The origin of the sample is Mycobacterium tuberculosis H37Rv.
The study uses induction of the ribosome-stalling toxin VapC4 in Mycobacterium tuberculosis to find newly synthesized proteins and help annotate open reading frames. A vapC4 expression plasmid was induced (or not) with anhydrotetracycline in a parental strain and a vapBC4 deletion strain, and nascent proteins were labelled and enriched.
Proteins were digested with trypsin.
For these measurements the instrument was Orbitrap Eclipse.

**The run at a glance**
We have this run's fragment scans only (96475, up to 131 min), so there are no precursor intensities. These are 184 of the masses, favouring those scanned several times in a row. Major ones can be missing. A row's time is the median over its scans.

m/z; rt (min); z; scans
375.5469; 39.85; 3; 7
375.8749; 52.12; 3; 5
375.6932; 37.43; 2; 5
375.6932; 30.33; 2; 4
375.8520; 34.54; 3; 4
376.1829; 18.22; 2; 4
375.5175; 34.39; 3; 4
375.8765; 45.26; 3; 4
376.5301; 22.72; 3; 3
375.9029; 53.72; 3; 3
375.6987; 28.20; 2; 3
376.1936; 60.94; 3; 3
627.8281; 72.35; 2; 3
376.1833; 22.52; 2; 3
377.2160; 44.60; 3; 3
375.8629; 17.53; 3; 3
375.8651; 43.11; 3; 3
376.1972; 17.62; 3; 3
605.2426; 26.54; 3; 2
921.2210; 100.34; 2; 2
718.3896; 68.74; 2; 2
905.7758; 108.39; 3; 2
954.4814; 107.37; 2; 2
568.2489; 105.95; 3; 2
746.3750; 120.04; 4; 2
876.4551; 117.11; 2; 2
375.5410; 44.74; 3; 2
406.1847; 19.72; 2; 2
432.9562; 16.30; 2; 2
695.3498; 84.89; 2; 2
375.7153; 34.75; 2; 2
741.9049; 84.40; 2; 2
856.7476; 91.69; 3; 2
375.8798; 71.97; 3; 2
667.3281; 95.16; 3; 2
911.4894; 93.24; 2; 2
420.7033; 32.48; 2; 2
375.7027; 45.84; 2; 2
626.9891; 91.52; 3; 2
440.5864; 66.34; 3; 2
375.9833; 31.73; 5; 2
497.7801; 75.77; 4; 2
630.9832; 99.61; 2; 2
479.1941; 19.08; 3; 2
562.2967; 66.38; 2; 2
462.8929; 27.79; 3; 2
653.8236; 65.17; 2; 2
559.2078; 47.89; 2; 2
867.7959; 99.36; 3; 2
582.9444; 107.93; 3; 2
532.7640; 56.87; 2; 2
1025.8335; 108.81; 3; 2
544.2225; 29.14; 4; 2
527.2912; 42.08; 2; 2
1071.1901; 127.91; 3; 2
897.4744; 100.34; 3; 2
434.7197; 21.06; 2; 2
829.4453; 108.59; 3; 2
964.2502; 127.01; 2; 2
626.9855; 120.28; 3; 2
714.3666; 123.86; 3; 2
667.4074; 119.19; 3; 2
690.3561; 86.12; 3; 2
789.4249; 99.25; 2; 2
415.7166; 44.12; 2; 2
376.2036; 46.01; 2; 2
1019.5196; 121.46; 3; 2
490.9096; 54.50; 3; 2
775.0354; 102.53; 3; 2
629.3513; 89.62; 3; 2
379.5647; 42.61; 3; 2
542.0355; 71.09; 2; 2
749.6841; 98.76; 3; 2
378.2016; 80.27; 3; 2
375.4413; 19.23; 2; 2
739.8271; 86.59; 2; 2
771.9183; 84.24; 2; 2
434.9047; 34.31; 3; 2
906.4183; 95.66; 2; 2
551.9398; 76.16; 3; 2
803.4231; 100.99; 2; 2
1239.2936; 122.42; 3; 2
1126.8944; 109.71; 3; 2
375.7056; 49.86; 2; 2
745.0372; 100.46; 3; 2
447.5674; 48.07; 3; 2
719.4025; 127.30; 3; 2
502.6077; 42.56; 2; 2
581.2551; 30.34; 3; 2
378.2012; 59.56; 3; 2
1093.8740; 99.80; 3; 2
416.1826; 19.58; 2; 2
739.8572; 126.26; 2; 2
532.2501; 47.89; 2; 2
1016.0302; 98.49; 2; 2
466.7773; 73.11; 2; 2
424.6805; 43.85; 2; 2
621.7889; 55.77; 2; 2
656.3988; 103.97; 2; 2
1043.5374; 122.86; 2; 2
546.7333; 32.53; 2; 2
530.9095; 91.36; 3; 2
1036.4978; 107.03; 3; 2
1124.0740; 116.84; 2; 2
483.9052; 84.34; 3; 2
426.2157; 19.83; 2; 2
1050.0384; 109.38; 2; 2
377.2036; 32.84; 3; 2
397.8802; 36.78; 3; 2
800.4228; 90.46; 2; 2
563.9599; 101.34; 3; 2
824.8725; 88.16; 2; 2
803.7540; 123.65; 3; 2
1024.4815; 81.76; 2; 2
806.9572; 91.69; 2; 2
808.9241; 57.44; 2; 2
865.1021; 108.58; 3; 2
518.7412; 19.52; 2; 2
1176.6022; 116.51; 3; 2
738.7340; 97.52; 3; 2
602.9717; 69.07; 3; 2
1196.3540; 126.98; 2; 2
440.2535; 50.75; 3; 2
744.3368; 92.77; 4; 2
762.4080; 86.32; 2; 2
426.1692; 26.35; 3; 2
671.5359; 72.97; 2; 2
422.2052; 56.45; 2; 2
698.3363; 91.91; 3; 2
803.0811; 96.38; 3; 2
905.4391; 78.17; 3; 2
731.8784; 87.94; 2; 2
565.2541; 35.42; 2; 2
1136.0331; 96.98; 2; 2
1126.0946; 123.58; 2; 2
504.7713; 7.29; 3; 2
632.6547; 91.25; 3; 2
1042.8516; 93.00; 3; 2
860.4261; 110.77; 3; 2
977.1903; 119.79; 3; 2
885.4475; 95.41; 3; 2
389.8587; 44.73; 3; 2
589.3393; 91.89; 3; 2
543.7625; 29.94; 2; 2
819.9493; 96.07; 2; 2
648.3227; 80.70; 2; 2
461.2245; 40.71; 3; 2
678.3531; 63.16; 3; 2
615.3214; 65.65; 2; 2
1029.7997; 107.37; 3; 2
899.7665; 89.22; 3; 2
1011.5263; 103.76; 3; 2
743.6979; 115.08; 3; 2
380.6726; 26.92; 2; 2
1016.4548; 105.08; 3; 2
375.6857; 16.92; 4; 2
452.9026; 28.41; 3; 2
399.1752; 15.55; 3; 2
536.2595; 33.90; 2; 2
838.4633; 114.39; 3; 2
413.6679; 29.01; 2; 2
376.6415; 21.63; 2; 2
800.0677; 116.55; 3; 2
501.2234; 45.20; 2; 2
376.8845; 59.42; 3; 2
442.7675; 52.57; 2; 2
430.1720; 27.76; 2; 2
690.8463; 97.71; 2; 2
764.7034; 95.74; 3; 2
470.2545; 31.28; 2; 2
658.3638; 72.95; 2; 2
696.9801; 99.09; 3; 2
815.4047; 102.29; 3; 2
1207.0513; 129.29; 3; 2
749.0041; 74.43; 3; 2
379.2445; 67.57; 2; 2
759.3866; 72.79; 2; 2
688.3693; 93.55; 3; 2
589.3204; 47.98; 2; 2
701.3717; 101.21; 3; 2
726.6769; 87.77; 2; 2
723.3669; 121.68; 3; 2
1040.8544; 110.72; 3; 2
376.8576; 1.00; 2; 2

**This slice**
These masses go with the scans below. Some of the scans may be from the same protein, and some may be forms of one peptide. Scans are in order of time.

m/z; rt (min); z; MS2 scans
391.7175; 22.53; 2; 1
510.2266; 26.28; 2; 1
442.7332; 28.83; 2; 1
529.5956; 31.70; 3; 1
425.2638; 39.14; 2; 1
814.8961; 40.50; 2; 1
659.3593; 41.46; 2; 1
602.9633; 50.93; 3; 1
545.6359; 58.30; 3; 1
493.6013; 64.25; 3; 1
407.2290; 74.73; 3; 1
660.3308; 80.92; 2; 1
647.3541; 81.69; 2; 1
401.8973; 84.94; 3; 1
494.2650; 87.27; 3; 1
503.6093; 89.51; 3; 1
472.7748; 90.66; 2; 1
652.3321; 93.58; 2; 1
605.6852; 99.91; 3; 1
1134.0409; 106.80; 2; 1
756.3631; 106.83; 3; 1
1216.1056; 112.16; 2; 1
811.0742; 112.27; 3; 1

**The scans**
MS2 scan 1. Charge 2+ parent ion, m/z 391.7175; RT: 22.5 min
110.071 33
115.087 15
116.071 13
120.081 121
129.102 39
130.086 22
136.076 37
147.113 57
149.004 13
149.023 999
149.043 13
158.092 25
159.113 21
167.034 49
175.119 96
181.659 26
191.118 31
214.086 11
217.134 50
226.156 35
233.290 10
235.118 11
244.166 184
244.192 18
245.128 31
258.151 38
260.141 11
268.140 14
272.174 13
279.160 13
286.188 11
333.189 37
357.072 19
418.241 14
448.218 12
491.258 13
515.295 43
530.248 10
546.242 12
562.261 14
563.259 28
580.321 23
Best match: (-17.03)-QRPGSVR (90%)
Source protein: Uncharacterized RNA pseudouridine synthase Rv1711 (Rv1711, P9WHQ1)
Assignments: 175.119 [y1] | 515.295 [y5] | 258.151 [y5(2+)] | 158.092 [y1-17] | 418.241 [y4] | 268.140 [b2]

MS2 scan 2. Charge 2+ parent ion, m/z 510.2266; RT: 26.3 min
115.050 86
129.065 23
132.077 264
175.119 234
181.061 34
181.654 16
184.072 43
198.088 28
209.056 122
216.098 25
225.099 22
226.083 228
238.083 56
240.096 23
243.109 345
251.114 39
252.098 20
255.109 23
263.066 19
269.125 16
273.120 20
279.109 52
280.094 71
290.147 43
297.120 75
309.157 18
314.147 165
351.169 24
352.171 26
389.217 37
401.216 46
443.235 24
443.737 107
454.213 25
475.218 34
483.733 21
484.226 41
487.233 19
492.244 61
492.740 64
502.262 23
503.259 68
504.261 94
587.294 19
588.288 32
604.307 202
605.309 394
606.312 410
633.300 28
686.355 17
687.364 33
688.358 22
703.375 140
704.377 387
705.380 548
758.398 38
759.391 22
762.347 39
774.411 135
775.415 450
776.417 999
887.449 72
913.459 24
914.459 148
Best match: EQEMTPER (90%)
Source protein: Antitoxin VapB41 (vapB41, P9WJ21)
Assignments: 175.119 [y1] | 401.216 [y3] | 762.347 [y6] | 633.300 [y5] | 502.262 [y4] | 240.096 [b2-18]
Looks chimeric with: NQAVTNVDR, 2+, precursor 508.76. Ions: 243.109 [b2] | 290.147 [y2] | 314.147 [b3] | 389.217 [y3] | 503.259 [y4] | 604.307 [y5] | 703.375 [y6] | 774.411 [y7]

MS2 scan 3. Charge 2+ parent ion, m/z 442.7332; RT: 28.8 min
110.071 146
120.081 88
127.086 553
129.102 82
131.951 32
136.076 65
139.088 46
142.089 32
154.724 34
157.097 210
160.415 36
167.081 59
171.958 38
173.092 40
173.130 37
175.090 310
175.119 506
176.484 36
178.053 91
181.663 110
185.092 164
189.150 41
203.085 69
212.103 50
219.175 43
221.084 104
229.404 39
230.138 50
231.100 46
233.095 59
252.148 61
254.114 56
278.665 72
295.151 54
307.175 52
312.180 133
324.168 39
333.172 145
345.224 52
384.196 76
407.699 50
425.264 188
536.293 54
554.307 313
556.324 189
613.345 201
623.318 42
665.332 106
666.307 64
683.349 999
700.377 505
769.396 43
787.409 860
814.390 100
Best match: PSSGPNLGR (99%)
Source protein: Conserved protein (Rv3463, I6X7D4)
Assignments: 683.349 [y7-17] | 787.409 [y8] | 175.119 [y1] | 700.377 [y7] | 157.097 [a2] | 613.345 [y6] | 556.324 [y5] | 185.092 [b2] | 278.665 [y5(2+)] | 167.081 [b2-18] | 254.114 [b3-18] | 345.224 [y3] | 307.175 [y6(2+)] | 212.103 [int. PN] | 230.138 [y4(2+)] | 769.396 [y8-18]

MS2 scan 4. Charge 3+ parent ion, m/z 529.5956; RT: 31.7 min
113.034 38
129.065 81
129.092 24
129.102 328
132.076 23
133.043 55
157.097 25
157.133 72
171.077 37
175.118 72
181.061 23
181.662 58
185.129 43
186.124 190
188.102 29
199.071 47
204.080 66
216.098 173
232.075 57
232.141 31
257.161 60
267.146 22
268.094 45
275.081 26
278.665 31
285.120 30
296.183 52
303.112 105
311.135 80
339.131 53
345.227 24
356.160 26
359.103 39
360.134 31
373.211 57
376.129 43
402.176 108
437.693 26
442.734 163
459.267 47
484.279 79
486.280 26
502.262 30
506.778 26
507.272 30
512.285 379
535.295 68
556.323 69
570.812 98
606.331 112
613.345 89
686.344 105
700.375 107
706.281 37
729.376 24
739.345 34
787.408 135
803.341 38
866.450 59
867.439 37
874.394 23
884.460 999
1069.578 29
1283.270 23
Compared with scan 3, the neutral mass is about 702.31 Da heavier. Shared peaks include scan 3's y1, y3, y5, y5(2+), y6, y7 and y8.
Best match: TNC(+57.02)AAGKPSSGPNLGR (99%)
Source protein: Conserved protein (Rv3463, I6X7D4)
Assignments: 884.460 [y9] | 186.124 [int. GK] | 216.098 [b2] | 442.734 [y9(2+)] | 787.408 [y8] | 606.331 [y13(2+)] | 700.375 [y7] | 686.344 [y14(2+)] | 303.112 [int. C(+57.02)AA] | 570.812 [y12(2+)] | 613.345 [y6] | 129.065 [int. AG] | 175.118 [y1] | 556.323 [y5] | 535.295 [y11(2+)] | 204.080 [int. C(+57.02)A-28] | 257.161 [int. AGK] | 866.450 [y9-18] | 232.075 [int. C(+57.02)A] | 133.043 [C(cam) immonium] | 199.071 [b2-17] | 459.267 [y4] | 376.129 [b3] | 359.103 [b3-17] | 867.439 [y9-17] | 360.134 [int. C(+57.02)AAG] | 232.141 [y2] | 278.665 [y5(2+)] | 188.102 [a2] | 1069.578 [y11] | 356.160 [int. SGPN] | 275.081 [int. NC(+57.02)] | 506.778 [y10(2+)] | 345.227 [y3]

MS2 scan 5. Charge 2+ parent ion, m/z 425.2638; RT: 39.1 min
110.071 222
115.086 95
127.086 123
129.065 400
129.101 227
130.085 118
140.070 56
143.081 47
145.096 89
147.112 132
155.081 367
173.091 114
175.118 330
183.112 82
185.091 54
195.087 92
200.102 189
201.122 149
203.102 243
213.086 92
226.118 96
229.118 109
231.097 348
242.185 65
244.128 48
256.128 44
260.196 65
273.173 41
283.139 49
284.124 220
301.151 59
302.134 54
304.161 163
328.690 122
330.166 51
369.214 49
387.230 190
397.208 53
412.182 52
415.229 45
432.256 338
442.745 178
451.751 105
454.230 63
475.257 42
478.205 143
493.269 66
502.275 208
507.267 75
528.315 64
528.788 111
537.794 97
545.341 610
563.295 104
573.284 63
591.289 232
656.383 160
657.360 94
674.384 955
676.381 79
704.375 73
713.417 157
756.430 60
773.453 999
Best match: not identified
Part of the spectrum fits: AGAATEVELKER, 3+, precursor 425.23. Ions: 129.065 [b2] | 175.118 [y1] | 200.102 [b3] | 304.161 [y2] | 432.256 [y3] | 545.341 [y4] | 674.384 [y5] | 773.453 [y6]

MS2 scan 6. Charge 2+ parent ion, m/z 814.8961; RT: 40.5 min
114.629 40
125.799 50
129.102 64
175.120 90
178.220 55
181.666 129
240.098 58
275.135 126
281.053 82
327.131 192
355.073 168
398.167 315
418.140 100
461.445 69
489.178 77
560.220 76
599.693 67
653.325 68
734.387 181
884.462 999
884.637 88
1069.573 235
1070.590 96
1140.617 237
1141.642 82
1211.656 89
Compared with scan 4, this peptide measures about 42.01 Da heavier. Recurring here: that scan's y1, y9 and y11. Moved by the same mass: that scan's b3 to 418.140.
Best match: (+42.01)-TNC(+57.02)AAGKPSSGPNLGR (90%)
Source protein: Conserved protein (Rv3463, I6X7D4)
Assignments: 884.462 [y9] | 1140.617 [y12] | 1069.573 [y11] | 418.140 [b3] | 175.120 [y1] | 1211.656 [y13] | 489.178 [b4] | 560.220 [b5] | 240.098 [b2-18]

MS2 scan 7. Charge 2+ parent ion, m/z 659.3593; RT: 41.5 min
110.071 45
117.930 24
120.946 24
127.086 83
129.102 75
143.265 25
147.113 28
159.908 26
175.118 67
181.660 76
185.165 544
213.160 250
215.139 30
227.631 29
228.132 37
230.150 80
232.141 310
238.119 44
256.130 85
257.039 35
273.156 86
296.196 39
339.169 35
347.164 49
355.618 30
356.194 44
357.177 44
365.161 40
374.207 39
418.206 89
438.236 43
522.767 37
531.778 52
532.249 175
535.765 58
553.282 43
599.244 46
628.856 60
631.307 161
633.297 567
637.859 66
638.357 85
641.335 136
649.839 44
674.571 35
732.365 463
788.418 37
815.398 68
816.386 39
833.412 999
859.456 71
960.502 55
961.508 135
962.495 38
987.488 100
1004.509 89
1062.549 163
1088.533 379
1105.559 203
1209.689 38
Best match: no reliable match

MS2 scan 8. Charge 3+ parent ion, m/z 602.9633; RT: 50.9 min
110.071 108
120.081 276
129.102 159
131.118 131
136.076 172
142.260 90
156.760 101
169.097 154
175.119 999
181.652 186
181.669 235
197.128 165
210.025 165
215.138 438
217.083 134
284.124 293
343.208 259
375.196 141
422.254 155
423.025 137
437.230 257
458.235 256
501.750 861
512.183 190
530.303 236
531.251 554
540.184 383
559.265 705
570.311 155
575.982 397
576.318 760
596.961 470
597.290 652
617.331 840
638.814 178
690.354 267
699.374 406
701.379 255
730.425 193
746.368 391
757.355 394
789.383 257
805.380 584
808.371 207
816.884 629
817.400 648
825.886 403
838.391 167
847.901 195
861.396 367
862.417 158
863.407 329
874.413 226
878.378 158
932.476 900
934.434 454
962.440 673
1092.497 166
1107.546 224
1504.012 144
Best match: RLGFTDDEVSRPGSDR (90%)
Source protein: Conserved protein (Rv3463, I6X7D4)
Assignments: 175.119 [y1] | 501.750 [y9(2+)] | 559.265 [y10(2+)] | 597.290 [precursor-17(3+)] | 816.884 [b15(2+)] | 805.380 [b7] | 531.251 [y5] | 596.961 [precursor-18(3+)] | 934.434 [b8] | 825.886 [y15(2+)] | 757.355 [y7-17] | 120.081 [F immonium] | 690.354 [b6] | 343.208 [int. VSR] | 437.230 [y8(2+)] | 808.371 [b15-17(2+)] | 638.814 [b11(2+)]
Looks chimeric with: ELTDEELAER, 2+, precursor 602.79. Ions: 375.196 [y3] | 746.368 [y6] | 861.396 [y7] | 962.440 [y8]

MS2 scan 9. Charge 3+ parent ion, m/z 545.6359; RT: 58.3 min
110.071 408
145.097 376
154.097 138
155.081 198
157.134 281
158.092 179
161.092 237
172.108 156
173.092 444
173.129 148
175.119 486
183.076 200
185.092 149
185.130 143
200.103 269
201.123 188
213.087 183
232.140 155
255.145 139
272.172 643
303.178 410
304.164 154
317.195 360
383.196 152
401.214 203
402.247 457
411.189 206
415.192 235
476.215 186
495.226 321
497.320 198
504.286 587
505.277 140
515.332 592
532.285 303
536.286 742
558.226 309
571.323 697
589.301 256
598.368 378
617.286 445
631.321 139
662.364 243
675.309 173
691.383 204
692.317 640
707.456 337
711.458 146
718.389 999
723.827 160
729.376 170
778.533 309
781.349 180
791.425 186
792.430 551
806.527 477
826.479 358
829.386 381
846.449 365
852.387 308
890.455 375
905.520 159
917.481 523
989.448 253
Best match: RVQLPLVHC(+57.02)GGAATR (90%)
Source protein: Antitoxin VapB41 (vapB41, P9WJ21)
Assignments: 692.317 [y7] | 175.119 [y1] | 806.527 [b7] | 110.071 [H immonium] | 707.456 [b6] | 778.533 [a7] | 532.285 [y6] | 415.192 [y8(2+)] | 401.214 [y4-17] | 497.320 [b4] | 158.092 [y1-17]

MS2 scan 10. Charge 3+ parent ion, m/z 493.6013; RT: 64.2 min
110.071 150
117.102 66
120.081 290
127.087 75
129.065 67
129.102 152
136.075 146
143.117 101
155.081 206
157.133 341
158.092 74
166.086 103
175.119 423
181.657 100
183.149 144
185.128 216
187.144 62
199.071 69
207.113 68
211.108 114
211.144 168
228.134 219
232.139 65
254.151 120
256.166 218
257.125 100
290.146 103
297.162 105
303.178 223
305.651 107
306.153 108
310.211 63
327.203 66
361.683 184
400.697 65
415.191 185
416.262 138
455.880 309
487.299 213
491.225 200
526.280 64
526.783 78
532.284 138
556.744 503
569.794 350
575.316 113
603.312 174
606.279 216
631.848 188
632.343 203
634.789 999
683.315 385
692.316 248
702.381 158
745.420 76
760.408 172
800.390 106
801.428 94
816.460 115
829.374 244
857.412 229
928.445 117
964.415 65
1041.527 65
Against scan 9, this peptide measures about 156.10 Da lighter. Shared peaks include that scan's y1, y6, y7 and y8(2+).
Best match: VQLPLVHC(+57.02)GGAATR (99%)
Source protein: Antitoxin VapB41 (vapB41, P9WJ21)
Assignments: 175.119 [y1] | 569.794 [y11(2+)] | 692.316 [y7] | 829.374 [y8] | 228.134 [b2] | 415.191 [y8(2+)] | 110.071 [H immonium] | 532.284 [y6] | 928.445 [y9] | 211.108 [b2-17] | 257.125 [int. GGAA] | 158.092 [y1-17] | 1041.527 [y10] | 310.211 [int. PLV]

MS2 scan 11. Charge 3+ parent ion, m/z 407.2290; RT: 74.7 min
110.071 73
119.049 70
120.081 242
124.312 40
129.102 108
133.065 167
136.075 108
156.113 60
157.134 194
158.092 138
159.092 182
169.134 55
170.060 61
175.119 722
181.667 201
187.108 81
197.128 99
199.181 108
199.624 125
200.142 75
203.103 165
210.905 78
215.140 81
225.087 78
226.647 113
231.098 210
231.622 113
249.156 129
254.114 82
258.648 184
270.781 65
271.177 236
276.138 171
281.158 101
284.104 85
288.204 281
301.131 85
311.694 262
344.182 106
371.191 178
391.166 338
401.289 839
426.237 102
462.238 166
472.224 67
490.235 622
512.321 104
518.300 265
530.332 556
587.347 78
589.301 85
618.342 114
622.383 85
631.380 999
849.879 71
Best match: M(+15.99)KDVVTELLR (99%)
Source protein: Antitoxin VapB41 (vapB41, P9WJ21)
Assignments: 631.380 [y5] | 401.289 [y3] | 175.119 [y1] | 490.235 [b4] | 530.332 [y4] | 391.166 [b3] | 288.204 [y2] | 271.177 [y2-17] | 231.098 [int. TE] | 276.138 [b2] | 462.238 [a4] | 203.103 [int. TE-28] | 158.092 [y1-17] | 344.182 [int. TEL] | 512.321 [y4-18] | 426.237 [b4-64] | 589.301 [b5] | 472.224 [b4-18]

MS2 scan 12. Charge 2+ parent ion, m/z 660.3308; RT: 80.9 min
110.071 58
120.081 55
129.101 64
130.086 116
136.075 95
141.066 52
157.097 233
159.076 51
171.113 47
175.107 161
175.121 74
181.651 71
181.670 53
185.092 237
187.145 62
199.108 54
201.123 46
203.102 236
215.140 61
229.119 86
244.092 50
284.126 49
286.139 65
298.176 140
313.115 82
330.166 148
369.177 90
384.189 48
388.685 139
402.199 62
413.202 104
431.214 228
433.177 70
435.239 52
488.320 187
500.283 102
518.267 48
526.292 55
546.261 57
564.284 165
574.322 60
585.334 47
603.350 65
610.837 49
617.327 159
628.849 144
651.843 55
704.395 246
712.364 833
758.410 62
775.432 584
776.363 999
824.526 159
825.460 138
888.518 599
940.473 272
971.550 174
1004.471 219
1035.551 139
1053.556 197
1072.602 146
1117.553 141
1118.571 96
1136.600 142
Best match: TTLDLPDELM(+15.99)R (99%)
Source protein: Antitoxin VapB41 (vapB41, P9WJ21)
Assignments: 776.363 [y6] | 712.364 [y6-64] | 940.473 [y8-64] | 185.092 [b2-18] | 203.102 [b2] | 431.214 [b4] | 1004.471 [y8] | 1053.556 [y9-64] | 564.284 [y4] | 175.107 [a2] | 330.166 [int. TLD] | 1117.553 [y9] | 298.176 [b3-18] | 388.685 [y6(2+)] | 413.202 [b4-18] | 500.283 [y4-64] | 175.121 [y1] | 526.292 [b5-18] | 435.239 [y3]
Looks chimeric with: SPTM(+15.99)LATDLSLR, 2+, precursor 660.85. Ions: 286.139 [b3] | 433.177 [b4] | 488.320 [y4] | 546.261 [b5] | 603.350 [y5] | 704.395 [y6] | 775.432 [y7] | 888.518 [y8] | 1035.551 [y9] | 1136.600 [y10]

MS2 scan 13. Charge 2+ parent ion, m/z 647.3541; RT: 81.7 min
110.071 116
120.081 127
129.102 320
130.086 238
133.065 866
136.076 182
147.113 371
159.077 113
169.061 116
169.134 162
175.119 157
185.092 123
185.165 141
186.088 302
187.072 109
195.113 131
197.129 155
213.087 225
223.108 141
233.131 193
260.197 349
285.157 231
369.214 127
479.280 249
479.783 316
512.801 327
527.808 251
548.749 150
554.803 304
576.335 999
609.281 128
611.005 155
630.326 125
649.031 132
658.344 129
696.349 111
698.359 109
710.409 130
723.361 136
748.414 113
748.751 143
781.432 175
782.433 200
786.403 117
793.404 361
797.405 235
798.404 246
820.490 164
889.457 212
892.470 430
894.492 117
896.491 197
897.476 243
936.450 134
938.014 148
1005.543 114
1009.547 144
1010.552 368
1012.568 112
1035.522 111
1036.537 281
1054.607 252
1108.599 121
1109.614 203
Best match: GQVLVC(+57.02)SYVLR (90%)
Source protein: Uncharacterized protein Rv2203 (Rv2203, P9WLI7)
Assignments: 554.803 [y9(2+)] | 186.088 [b2] | 797.405 [y6] | 285.157 [b3] | 136.076 [Y immonium] | 175.119 [y1] | 1009.547 [y8] | 1108.599 [y9] | 169.061 [b2-17]

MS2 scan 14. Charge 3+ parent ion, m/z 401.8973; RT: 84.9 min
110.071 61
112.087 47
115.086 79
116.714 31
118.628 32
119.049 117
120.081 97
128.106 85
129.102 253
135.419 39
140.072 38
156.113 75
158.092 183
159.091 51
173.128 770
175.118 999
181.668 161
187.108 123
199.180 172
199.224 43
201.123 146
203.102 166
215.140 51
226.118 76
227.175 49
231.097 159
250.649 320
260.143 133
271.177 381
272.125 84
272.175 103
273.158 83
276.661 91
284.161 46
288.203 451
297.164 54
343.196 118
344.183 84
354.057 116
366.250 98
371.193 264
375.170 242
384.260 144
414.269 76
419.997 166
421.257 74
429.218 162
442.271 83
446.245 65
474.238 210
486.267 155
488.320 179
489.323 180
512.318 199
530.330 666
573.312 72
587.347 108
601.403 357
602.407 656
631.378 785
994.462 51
Against scan 11, the neutral mass is about 16.00 Da lighter. Recurring here: that scan's y1, y2, y4 and y5. Moved by the same mass: scan 11's b2 to 260.143, b3 to 375.170, b4 to 474.238, b5 to 573.312.
Best match: MKDVVTELLR (99%)
Source protein: Antitoxin VapB41 (vapB41, P9WJ21)
Assignments: 175.118 [y1] | 631.378 [y5] | 173.128 [int. VT-28] | 530.330 [y4] | 288.203 [y2] | 271.177 [y2-17] | 375.170 [b3] | 474.238 [b4] | 512.318 [y4-18] | 158.092 [y1-17] | 199.180 [int. LL-28] | 203.102 [int. TE-28] | 231.097 [int. TE] | 201.123 [int. VT] | 384.260 [y3-17] | 260.143 [b2] | 343.196 [int. KDV] | 344.183 [int. TEL] | 573.312 [b5] | 446.245 [a4] | 227.175 [int. LL] | 112.087 [R-17 immonium]

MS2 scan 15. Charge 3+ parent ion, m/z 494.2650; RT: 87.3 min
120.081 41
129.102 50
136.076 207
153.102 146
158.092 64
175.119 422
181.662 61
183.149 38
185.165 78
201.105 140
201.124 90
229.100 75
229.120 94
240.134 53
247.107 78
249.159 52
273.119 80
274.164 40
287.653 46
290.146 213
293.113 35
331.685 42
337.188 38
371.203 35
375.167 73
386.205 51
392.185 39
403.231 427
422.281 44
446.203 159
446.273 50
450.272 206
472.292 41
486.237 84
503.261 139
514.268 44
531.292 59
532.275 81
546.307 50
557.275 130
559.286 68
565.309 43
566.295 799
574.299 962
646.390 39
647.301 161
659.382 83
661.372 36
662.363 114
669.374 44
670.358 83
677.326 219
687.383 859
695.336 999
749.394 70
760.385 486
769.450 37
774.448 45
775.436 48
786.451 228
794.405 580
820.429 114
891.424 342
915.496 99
Best match: KPYNALVEYLDR (99%)
Source protein: Conserved protein (Rv3463, I6X7D4)
Assignments: 695.336 [y5] | 574.299 [b5] | 687.383 [b6] | 566.295 [y4] | 794.405 [y6] | 403.231 [y3] | 175.119 [y1] | 786.451 [b7] | 677.326 [y5-18] | 290.146 [y2] | 136.076 [Y immonium] | 446.203 [int. PYNA] | 503.261 [b4] | 557.275 [b5-17] | 915.496 [b8] | 229.120 [int. VE] | 201.124 [int. VE-28] | 486.237 [b4-17] | 670.358 [b6-17] | 273.119 [y2-17] | 375.167 [int. PYN] | 559.286 [int. PYNAL] | 158.092 [y1-17] | 386.205 [y3-17] | 546.307 [a5] | 287.653 [b5(2+)] | 669.374 [b6-18] | 392.185 [int. VEY] | 293.113 [int. EY]

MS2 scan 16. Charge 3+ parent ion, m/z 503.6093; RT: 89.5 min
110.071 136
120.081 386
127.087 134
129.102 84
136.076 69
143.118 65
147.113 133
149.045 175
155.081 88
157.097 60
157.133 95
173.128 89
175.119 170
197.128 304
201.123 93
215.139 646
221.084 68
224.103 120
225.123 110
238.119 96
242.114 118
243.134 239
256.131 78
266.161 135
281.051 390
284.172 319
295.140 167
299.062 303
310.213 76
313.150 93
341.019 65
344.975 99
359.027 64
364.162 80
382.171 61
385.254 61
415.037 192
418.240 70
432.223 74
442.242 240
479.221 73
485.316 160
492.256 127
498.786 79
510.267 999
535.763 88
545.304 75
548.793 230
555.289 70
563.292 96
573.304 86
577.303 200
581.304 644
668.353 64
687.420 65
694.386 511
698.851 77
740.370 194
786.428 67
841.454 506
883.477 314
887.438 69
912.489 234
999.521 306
Best match: ELIGPSAFLAPEHK (99%)
Source protein: Conserved protein (Rv3463, I6X7D4)
Assignments: 510.267 [y4] | 215.139 [a2] | 581.304 [y5] | 694.386 [y6] | 841.454 [y7] | 120.081 [F immonium] | 284.172 [y2] | 999.521 [y9] | 243.134 [b2] | 912.489 [y8] | 548.793 [y10(2+)] | 577.303 [y11(2+)] | 110.071 [H immonium] | 266.161 [y2-18] | 127.087 [int. GP-28] | 147.113 [y1] | 492.256 [y4-18] | 224.103 [int. GPS-18] | 242.114 [int. GPS] | 225.123 [b2-18] | 238.119 [int. PSA-18] | 563.292 [y5-18] | 313.150 [int. GPSA] | 155.081 [int. GP] | 129.102 [y1-18] | 364.162 [int. PEH] | 256.131 [int. PSA] | 668.353 [b7]

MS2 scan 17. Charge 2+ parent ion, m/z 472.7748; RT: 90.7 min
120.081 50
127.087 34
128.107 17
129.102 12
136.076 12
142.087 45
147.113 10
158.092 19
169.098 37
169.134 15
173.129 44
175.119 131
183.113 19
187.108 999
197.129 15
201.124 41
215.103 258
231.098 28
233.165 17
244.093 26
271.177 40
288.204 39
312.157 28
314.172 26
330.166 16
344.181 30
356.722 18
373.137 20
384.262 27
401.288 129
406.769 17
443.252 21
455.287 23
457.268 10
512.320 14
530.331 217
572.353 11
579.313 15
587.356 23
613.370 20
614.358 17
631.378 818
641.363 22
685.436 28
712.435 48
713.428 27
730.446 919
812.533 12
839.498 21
Relative to scan 14, this peptide measures about 259.14 Da lighter. Recurring here: scan 14's y1, y2, y4 and y5. Moved by the same mass: that scan's b4 to 215.103 (b2 here), b5 to 314.172 (b3 here).
Best match: DVVTELLR (99%)
Source protein: Antitoxin VapB41 (vapB41, P9WJ21)
Assignments: 187.108 [a2] | 730.446 [y6] | 631.378 [y5] | 215.103 [b2] | 530.331 [y4] | 175.119 [y1] | 401.288 [y3] | 712.435 [y6-18] | 173.129 [int. VT-28] | 201.124 [int. VT] | 271.177 [y2-17] | 288.204 [y2] | 344.181 [int. TEL] | 231.098 [int. TE] | 312.157 [int. VTE-18] | 384.262 [y3-17] | 314.172 [b3] | 443.252 [int. VTEL] | 613.370 [y5-18] | 183.113 [int. VT-18] | 158.092 [y1-17] | 356.722 [y6-18(2+)] | 614.358 [y5-17] | 330.166 [int. VTE] | 512.320 [y4-18] | 457.268 [int. TELL]

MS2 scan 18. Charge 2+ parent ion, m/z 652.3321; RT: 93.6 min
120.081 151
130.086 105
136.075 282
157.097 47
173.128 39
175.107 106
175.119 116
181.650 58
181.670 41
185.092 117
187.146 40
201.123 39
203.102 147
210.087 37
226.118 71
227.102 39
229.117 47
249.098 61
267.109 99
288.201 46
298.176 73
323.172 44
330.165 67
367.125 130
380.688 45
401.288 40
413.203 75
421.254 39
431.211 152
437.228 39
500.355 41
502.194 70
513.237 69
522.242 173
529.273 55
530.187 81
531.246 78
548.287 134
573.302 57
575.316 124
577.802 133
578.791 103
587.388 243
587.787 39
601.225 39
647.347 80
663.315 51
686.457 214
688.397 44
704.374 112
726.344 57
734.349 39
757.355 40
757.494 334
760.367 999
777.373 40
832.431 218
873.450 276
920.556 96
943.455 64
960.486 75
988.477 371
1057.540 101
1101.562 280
Relative to scan 12, the neutral mass is about 16.00 Da lighter. Recurring here: that scan's b2, b4 and y1. Moved by the same mass, divided by the ion's charge: scan 12's y4 to 548.287, y6 to 760.367, y6(2+) to 380.688, y8 to 988.477, y9 to 1101.562.
Best match: TTLDLPDELMR (99%)
Source protein: Antitoxin VapB41 (vapB41, P9WJ21)
Assignments: 760.367 [y6] | 988.477 [y8] | 1101.562 [y9] | 873.450 [y7] | 431.211 [b4] | 203.102 [b2] | 548.287 [y4] | 185.092 [b2-18] | 175.119 [y1] | 175.107 [a2] | 413.203 [b4-18] | 298.176 [b3-18] | 330.165 [int. TLD] | 663.315 [y5] | 229.117 [int. LD] | 380.688 [y6(2+)] | 201.123 [int. LD-28] | 437.228 [y7(2+)]

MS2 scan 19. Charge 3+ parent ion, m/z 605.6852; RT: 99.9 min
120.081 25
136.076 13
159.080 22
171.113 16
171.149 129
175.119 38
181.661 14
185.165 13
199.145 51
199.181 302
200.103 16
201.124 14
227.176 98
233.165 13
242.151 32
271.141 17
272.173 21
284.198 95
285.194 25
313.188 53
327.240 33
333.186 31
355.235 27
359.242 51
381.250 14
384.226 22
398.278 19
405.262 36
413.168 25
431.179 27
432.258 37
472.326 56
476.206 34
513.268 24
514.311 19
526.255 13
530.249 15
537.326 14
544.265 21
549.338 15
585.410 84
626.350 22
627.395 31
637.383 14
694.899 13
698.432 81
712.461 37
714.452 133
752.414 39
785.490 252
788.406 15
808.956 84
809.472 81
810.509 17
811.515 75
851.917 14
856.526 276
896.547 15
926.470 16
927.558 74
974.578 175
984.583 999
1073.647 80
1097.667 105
Best match: VVLDDSLVYLALNKPR (99%)
Source protein: Uncharacterized RNA pseudouridine synthase Rv1711 (Rv1711, P9WHQ1)
Assignments: 974.578 [y8] | 171.149 [a2] | 808.956 [y14(2+)] | 698.432 [y6] | 1073.647 [y9] | 811.515 [y7] | 199.145 [b2] | 752.414 [y13(2+)] | 175.119 [y1] | 627.395 [y5] | 431.179 [int. LDDS] | 272.173 [y2] | 514.311 [y4] | 537.326 [y9(2+)] | 637.383 [y11(2+)] | 136.076 [Y immonium] | 694.899 [y12(2+)]
Looks chimeric with: ILGAAAELIALR, 2+, precursor 605.88. Ions: 227.176 [b2] | 284.198 [b3] | 355.235 [b4] | 359.242 [y3] | 472.326 [y4] | 585.410 [y5] | 626.350 [b7] | 714.452 [y6] | 785.490 [y7] | 856.526 [y8] | 927.558 [y9] | 984.583 [y10] | 1097.667 [y11]

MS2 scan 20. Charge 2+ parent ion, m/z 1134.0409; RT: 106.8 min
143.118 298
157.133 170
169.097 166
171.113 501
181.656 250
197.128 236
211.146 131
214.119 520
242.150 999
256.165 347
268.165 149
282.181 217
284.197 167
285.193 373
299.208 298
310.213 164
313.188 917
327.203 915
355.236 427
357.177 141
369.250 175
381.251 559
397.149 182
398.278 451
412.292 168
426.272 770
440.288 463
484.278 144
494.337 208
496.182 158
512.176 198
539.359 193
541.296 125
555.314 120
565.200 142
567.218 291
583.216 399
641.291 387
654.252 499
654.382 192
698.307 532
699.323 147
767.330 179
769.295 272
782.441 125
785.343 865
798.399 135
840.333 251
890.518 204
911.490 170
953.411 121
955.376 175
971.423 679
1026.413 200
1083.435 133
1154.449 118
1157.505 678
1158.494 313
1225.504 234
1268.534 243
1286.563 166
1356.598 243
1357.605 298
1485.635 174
Best match: VAAALLDQEAQWWSGHDDAAL (99%)
Source protein: Antitoxin VapB41 (vapB41, P9WJ21)
Assignments: 242.150 [b3] | 313.188 [b4] | 327.203 [int. AAAL] | 785.343 [y8] | 426.272 [b5] | 971.423 [y9] | 1157.505 [y10] | 698.307 [y7] | 214.119 [int. AAA] | 171.113 [b2] | 398.278 [a5] | 641.291 [y6] | 285.193 [a4] | 256.165 [y3-18] | 1357.605 [y12+i] | 143.118 [a2] | 1356.598 [y12] | 1268.534 [y11-17] | 539.359 [b6] | 654.382 [b7] | 397.149 [int. SGHD] | 767.330 [y8-18] | 369.250 [int. AALL] | 1485.635 [y13] | 911.490 [b9] | 357.177 [int. LDQ] | 782.441 [b8] | 953.411 [y9-18]

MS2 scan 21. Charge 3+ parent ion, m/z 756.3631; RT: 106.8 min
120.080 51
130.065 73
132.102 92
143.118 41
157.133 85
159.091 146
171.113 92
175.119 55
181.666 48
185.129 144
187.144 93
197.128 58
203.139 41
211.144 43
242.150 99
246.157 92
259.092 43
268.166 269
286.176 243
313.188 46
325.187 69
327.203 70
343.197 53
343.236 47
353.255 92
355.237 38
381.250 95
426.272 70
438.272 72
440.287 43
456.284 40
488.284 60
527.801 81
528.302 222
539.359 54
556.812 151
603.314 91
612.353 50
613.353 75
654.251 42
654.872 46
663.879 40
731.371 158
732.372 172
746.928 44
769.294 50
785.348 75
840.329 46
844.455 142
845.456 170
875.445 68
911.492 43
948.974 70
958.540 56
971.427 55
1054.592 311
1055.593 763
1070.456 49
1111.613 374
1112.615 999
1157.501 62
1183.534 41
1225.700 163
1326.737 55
Same neutral mass as scan 20, in a different charge state and at about the same time. Shared peaks include that scan's b3, b4, b5, b6, b9, y8, y9 and y10.
Best match: VAAALLDQEAQWWSGHDDAAL (90%)
Source protein: Antitoxin VapB41 (vapB41, P9WJ21)
Assignments: 159.091 [W immonium] | 242.150 [b3] | 132.102 [y1] | 171.113 [b2] | 785.348 [y8] | 426.272 [b5] | 1157.501 [y10] | 971.427 [y9] | 539.359 [b6] | 313.188 [b4] | 911.492 [b9] | 203.139 [y2] | 143.118 [a2]
Looks chimeric with: LATLGPLLQDLEAR, 2+, precursor 755.44. Ions: 175.119 [y1] | 185.129 [b2] | 246.157 [y2] | 286.176 [b3] | 456.284 [b5] | 488.284 [y4] | 603.314 [y5] | 731.371 [y6] | 844.455 [y7] | 1054.592 [y9] | 1111.613 [y10]

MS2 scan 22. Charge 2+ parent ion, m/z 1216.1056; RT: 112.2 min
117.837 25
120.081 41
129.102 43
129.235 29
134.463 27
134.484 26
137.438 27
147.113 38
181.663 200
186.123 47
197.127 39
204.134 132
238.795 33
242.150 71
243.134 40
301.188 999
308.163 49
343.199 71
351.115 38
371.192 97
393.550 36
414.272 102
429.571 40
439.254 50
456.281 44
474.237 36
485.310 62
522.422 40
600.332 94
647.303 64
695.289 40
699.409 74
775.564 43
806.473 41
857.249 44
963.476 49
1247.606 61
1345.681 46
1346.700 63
Best match: AGIELDDGPAFVDDFAVVDAIPGK (90%)
Source protein: Uncharacterized RNA pseudouridine synthase Rv1711 (Rv1711, P9WHQ1)
Assignments: 301.188 [y3] | 204.134 [y2] | 414.272 [y4] | 371.192 [b4] | 600.332 [y6] | 699.409 [y7] | 242.150 [b3] | 343.199 [a4] | 485.310 [y5] | 186.123 [y2-18] | 1345.681 [y13] | 129.102 [y1-18] | 120.081 [F immonium] | 243.134 [int. IE] | 147.113 [y1]

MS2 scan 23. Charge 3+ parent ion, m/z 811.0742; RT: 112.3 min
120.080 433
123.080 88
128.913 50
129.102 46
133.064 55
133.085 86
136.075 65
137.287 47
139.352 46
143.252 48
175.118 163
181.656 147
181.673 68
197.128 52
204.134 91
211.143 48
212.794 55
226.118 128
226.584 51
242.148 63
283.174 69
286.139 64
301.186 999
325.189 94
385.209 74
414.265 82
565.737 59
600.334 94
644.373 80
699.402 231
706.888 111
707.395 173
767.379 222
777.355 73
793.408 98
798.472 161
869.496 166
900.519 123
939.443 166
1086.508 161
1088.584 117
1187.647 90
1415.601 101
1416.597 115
Same neutral mass as scan 22, in a different charge state and at about the same time. Recurring here: that scan's b3, y2, y3, y4, y6 and y7.
Best match: AGIELDDGPAFVDDFAVVDAIPGK (90%)
Source protein: Uncharacterized RNA pseudouridine synthase Rv1711 (Rv1711, P9WHQ1)
Assignments: 301.186 [y3] | 120.080 [F immonium] | 699.402 [y7] | 869.496 [y9] | 939.443 [b10] | 798.472 [y8] | 1086.508 [b11] | 226.118 [int. GPA] | 600.334 [y6] | 204.134 [y2] | 414.265 [y4] | 385.209 [int. AVVD] | 283.174 [y3-18] | 286.139 [int. VDA] | 242.148 [b3] | 211.143 [int. IP] | 129.102 [y1-18]

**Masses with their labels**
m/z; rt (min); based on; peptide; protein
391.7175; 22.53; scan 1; (-17.03)-QRPGSVR; Rv1711
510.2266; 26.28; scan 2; EQEMTPER; vapB41
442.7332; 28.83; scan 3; PSSGPNLGR; Conserved protein (I6X7D4)
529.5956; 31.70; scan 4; TNC(+57.02)AAGKPSSGPNLGR; Conserved protein (I6X7D4)
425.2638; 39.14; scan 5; not assigned; -
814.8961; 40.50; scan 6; (+42.01)-TNC(+57.02)AAGKPSSGPNLGR; Conserved protein (I6X7D4)
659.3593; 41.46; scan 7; not assigned; -
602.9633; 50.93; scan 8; RLGFTDDEVSRPGSDR; Conserved protein (I6X7D4)
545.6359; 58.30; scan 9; RVQLPLVHC(+57.02)GGAATR; vapB41
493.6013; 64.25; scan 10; VQLPLVHC(+57.02)GGAATR; vapB41
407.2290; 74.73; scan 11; M(+15.99)KDVVTELLR; vapB41
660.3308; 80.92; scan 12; TTLDLPDELM(+15.99)R; vapB41
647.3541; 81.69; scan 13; GQVLVC(+57.02)SYVLR; Rv2203
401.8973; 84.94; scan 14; MKDVVTELLR; vapB41
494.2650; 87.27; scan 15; KPYNALVEYLDR; Conserved protein (I6X7D4)
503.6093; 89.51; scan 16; ELIGPSAFLAPEHK; Conserved protein (I6X7D4)
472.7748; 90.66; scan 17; DVVTELLR; vapB41
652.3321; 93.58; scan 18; TTLDLPDELMR; vapB41
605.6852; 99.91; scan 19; VVLDDSLVYLALNKPR; Rv1711
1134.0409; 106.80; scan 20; VAAALLDQEAQWWSGHDDAAL; vapB41
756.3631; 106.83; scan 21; VAAALLDQEAQWWSGHDDAAL; vapB41
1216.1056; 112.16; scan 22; AGIELDDGPAFVDDFAVVDAIPGK; Rv1711
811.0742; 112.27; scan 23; AGIELDDGPAFVDDFAVVDAIPGK; Rv1711

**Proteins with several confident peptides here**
- Scans 1, 19, 22 and 23: 3 peptides of Uncharacterized RNA pseudouridine synthase Rv1711 (Rv1711, P9WHQ1). These scans cover residues 68-83, 167-190 and 232-238 of its 254 residues.
- Scans 2, 9, 10, 11, 12, 14, 17, 18, 20 and 21: 7 peptides of Antitoxin VapB41 (vapB41, P9WJ21). These scans cover residues 3-13, 26-35 and 52-95 of its 95 residues.
- Scans 3, 4, 6, 8, 15 and 16: 5 peptides of Conserved protein (Rv3463, I6X7D4). These scans cover residues 2-17, 113-124, 170-183 and 216-231 of its 285 residues.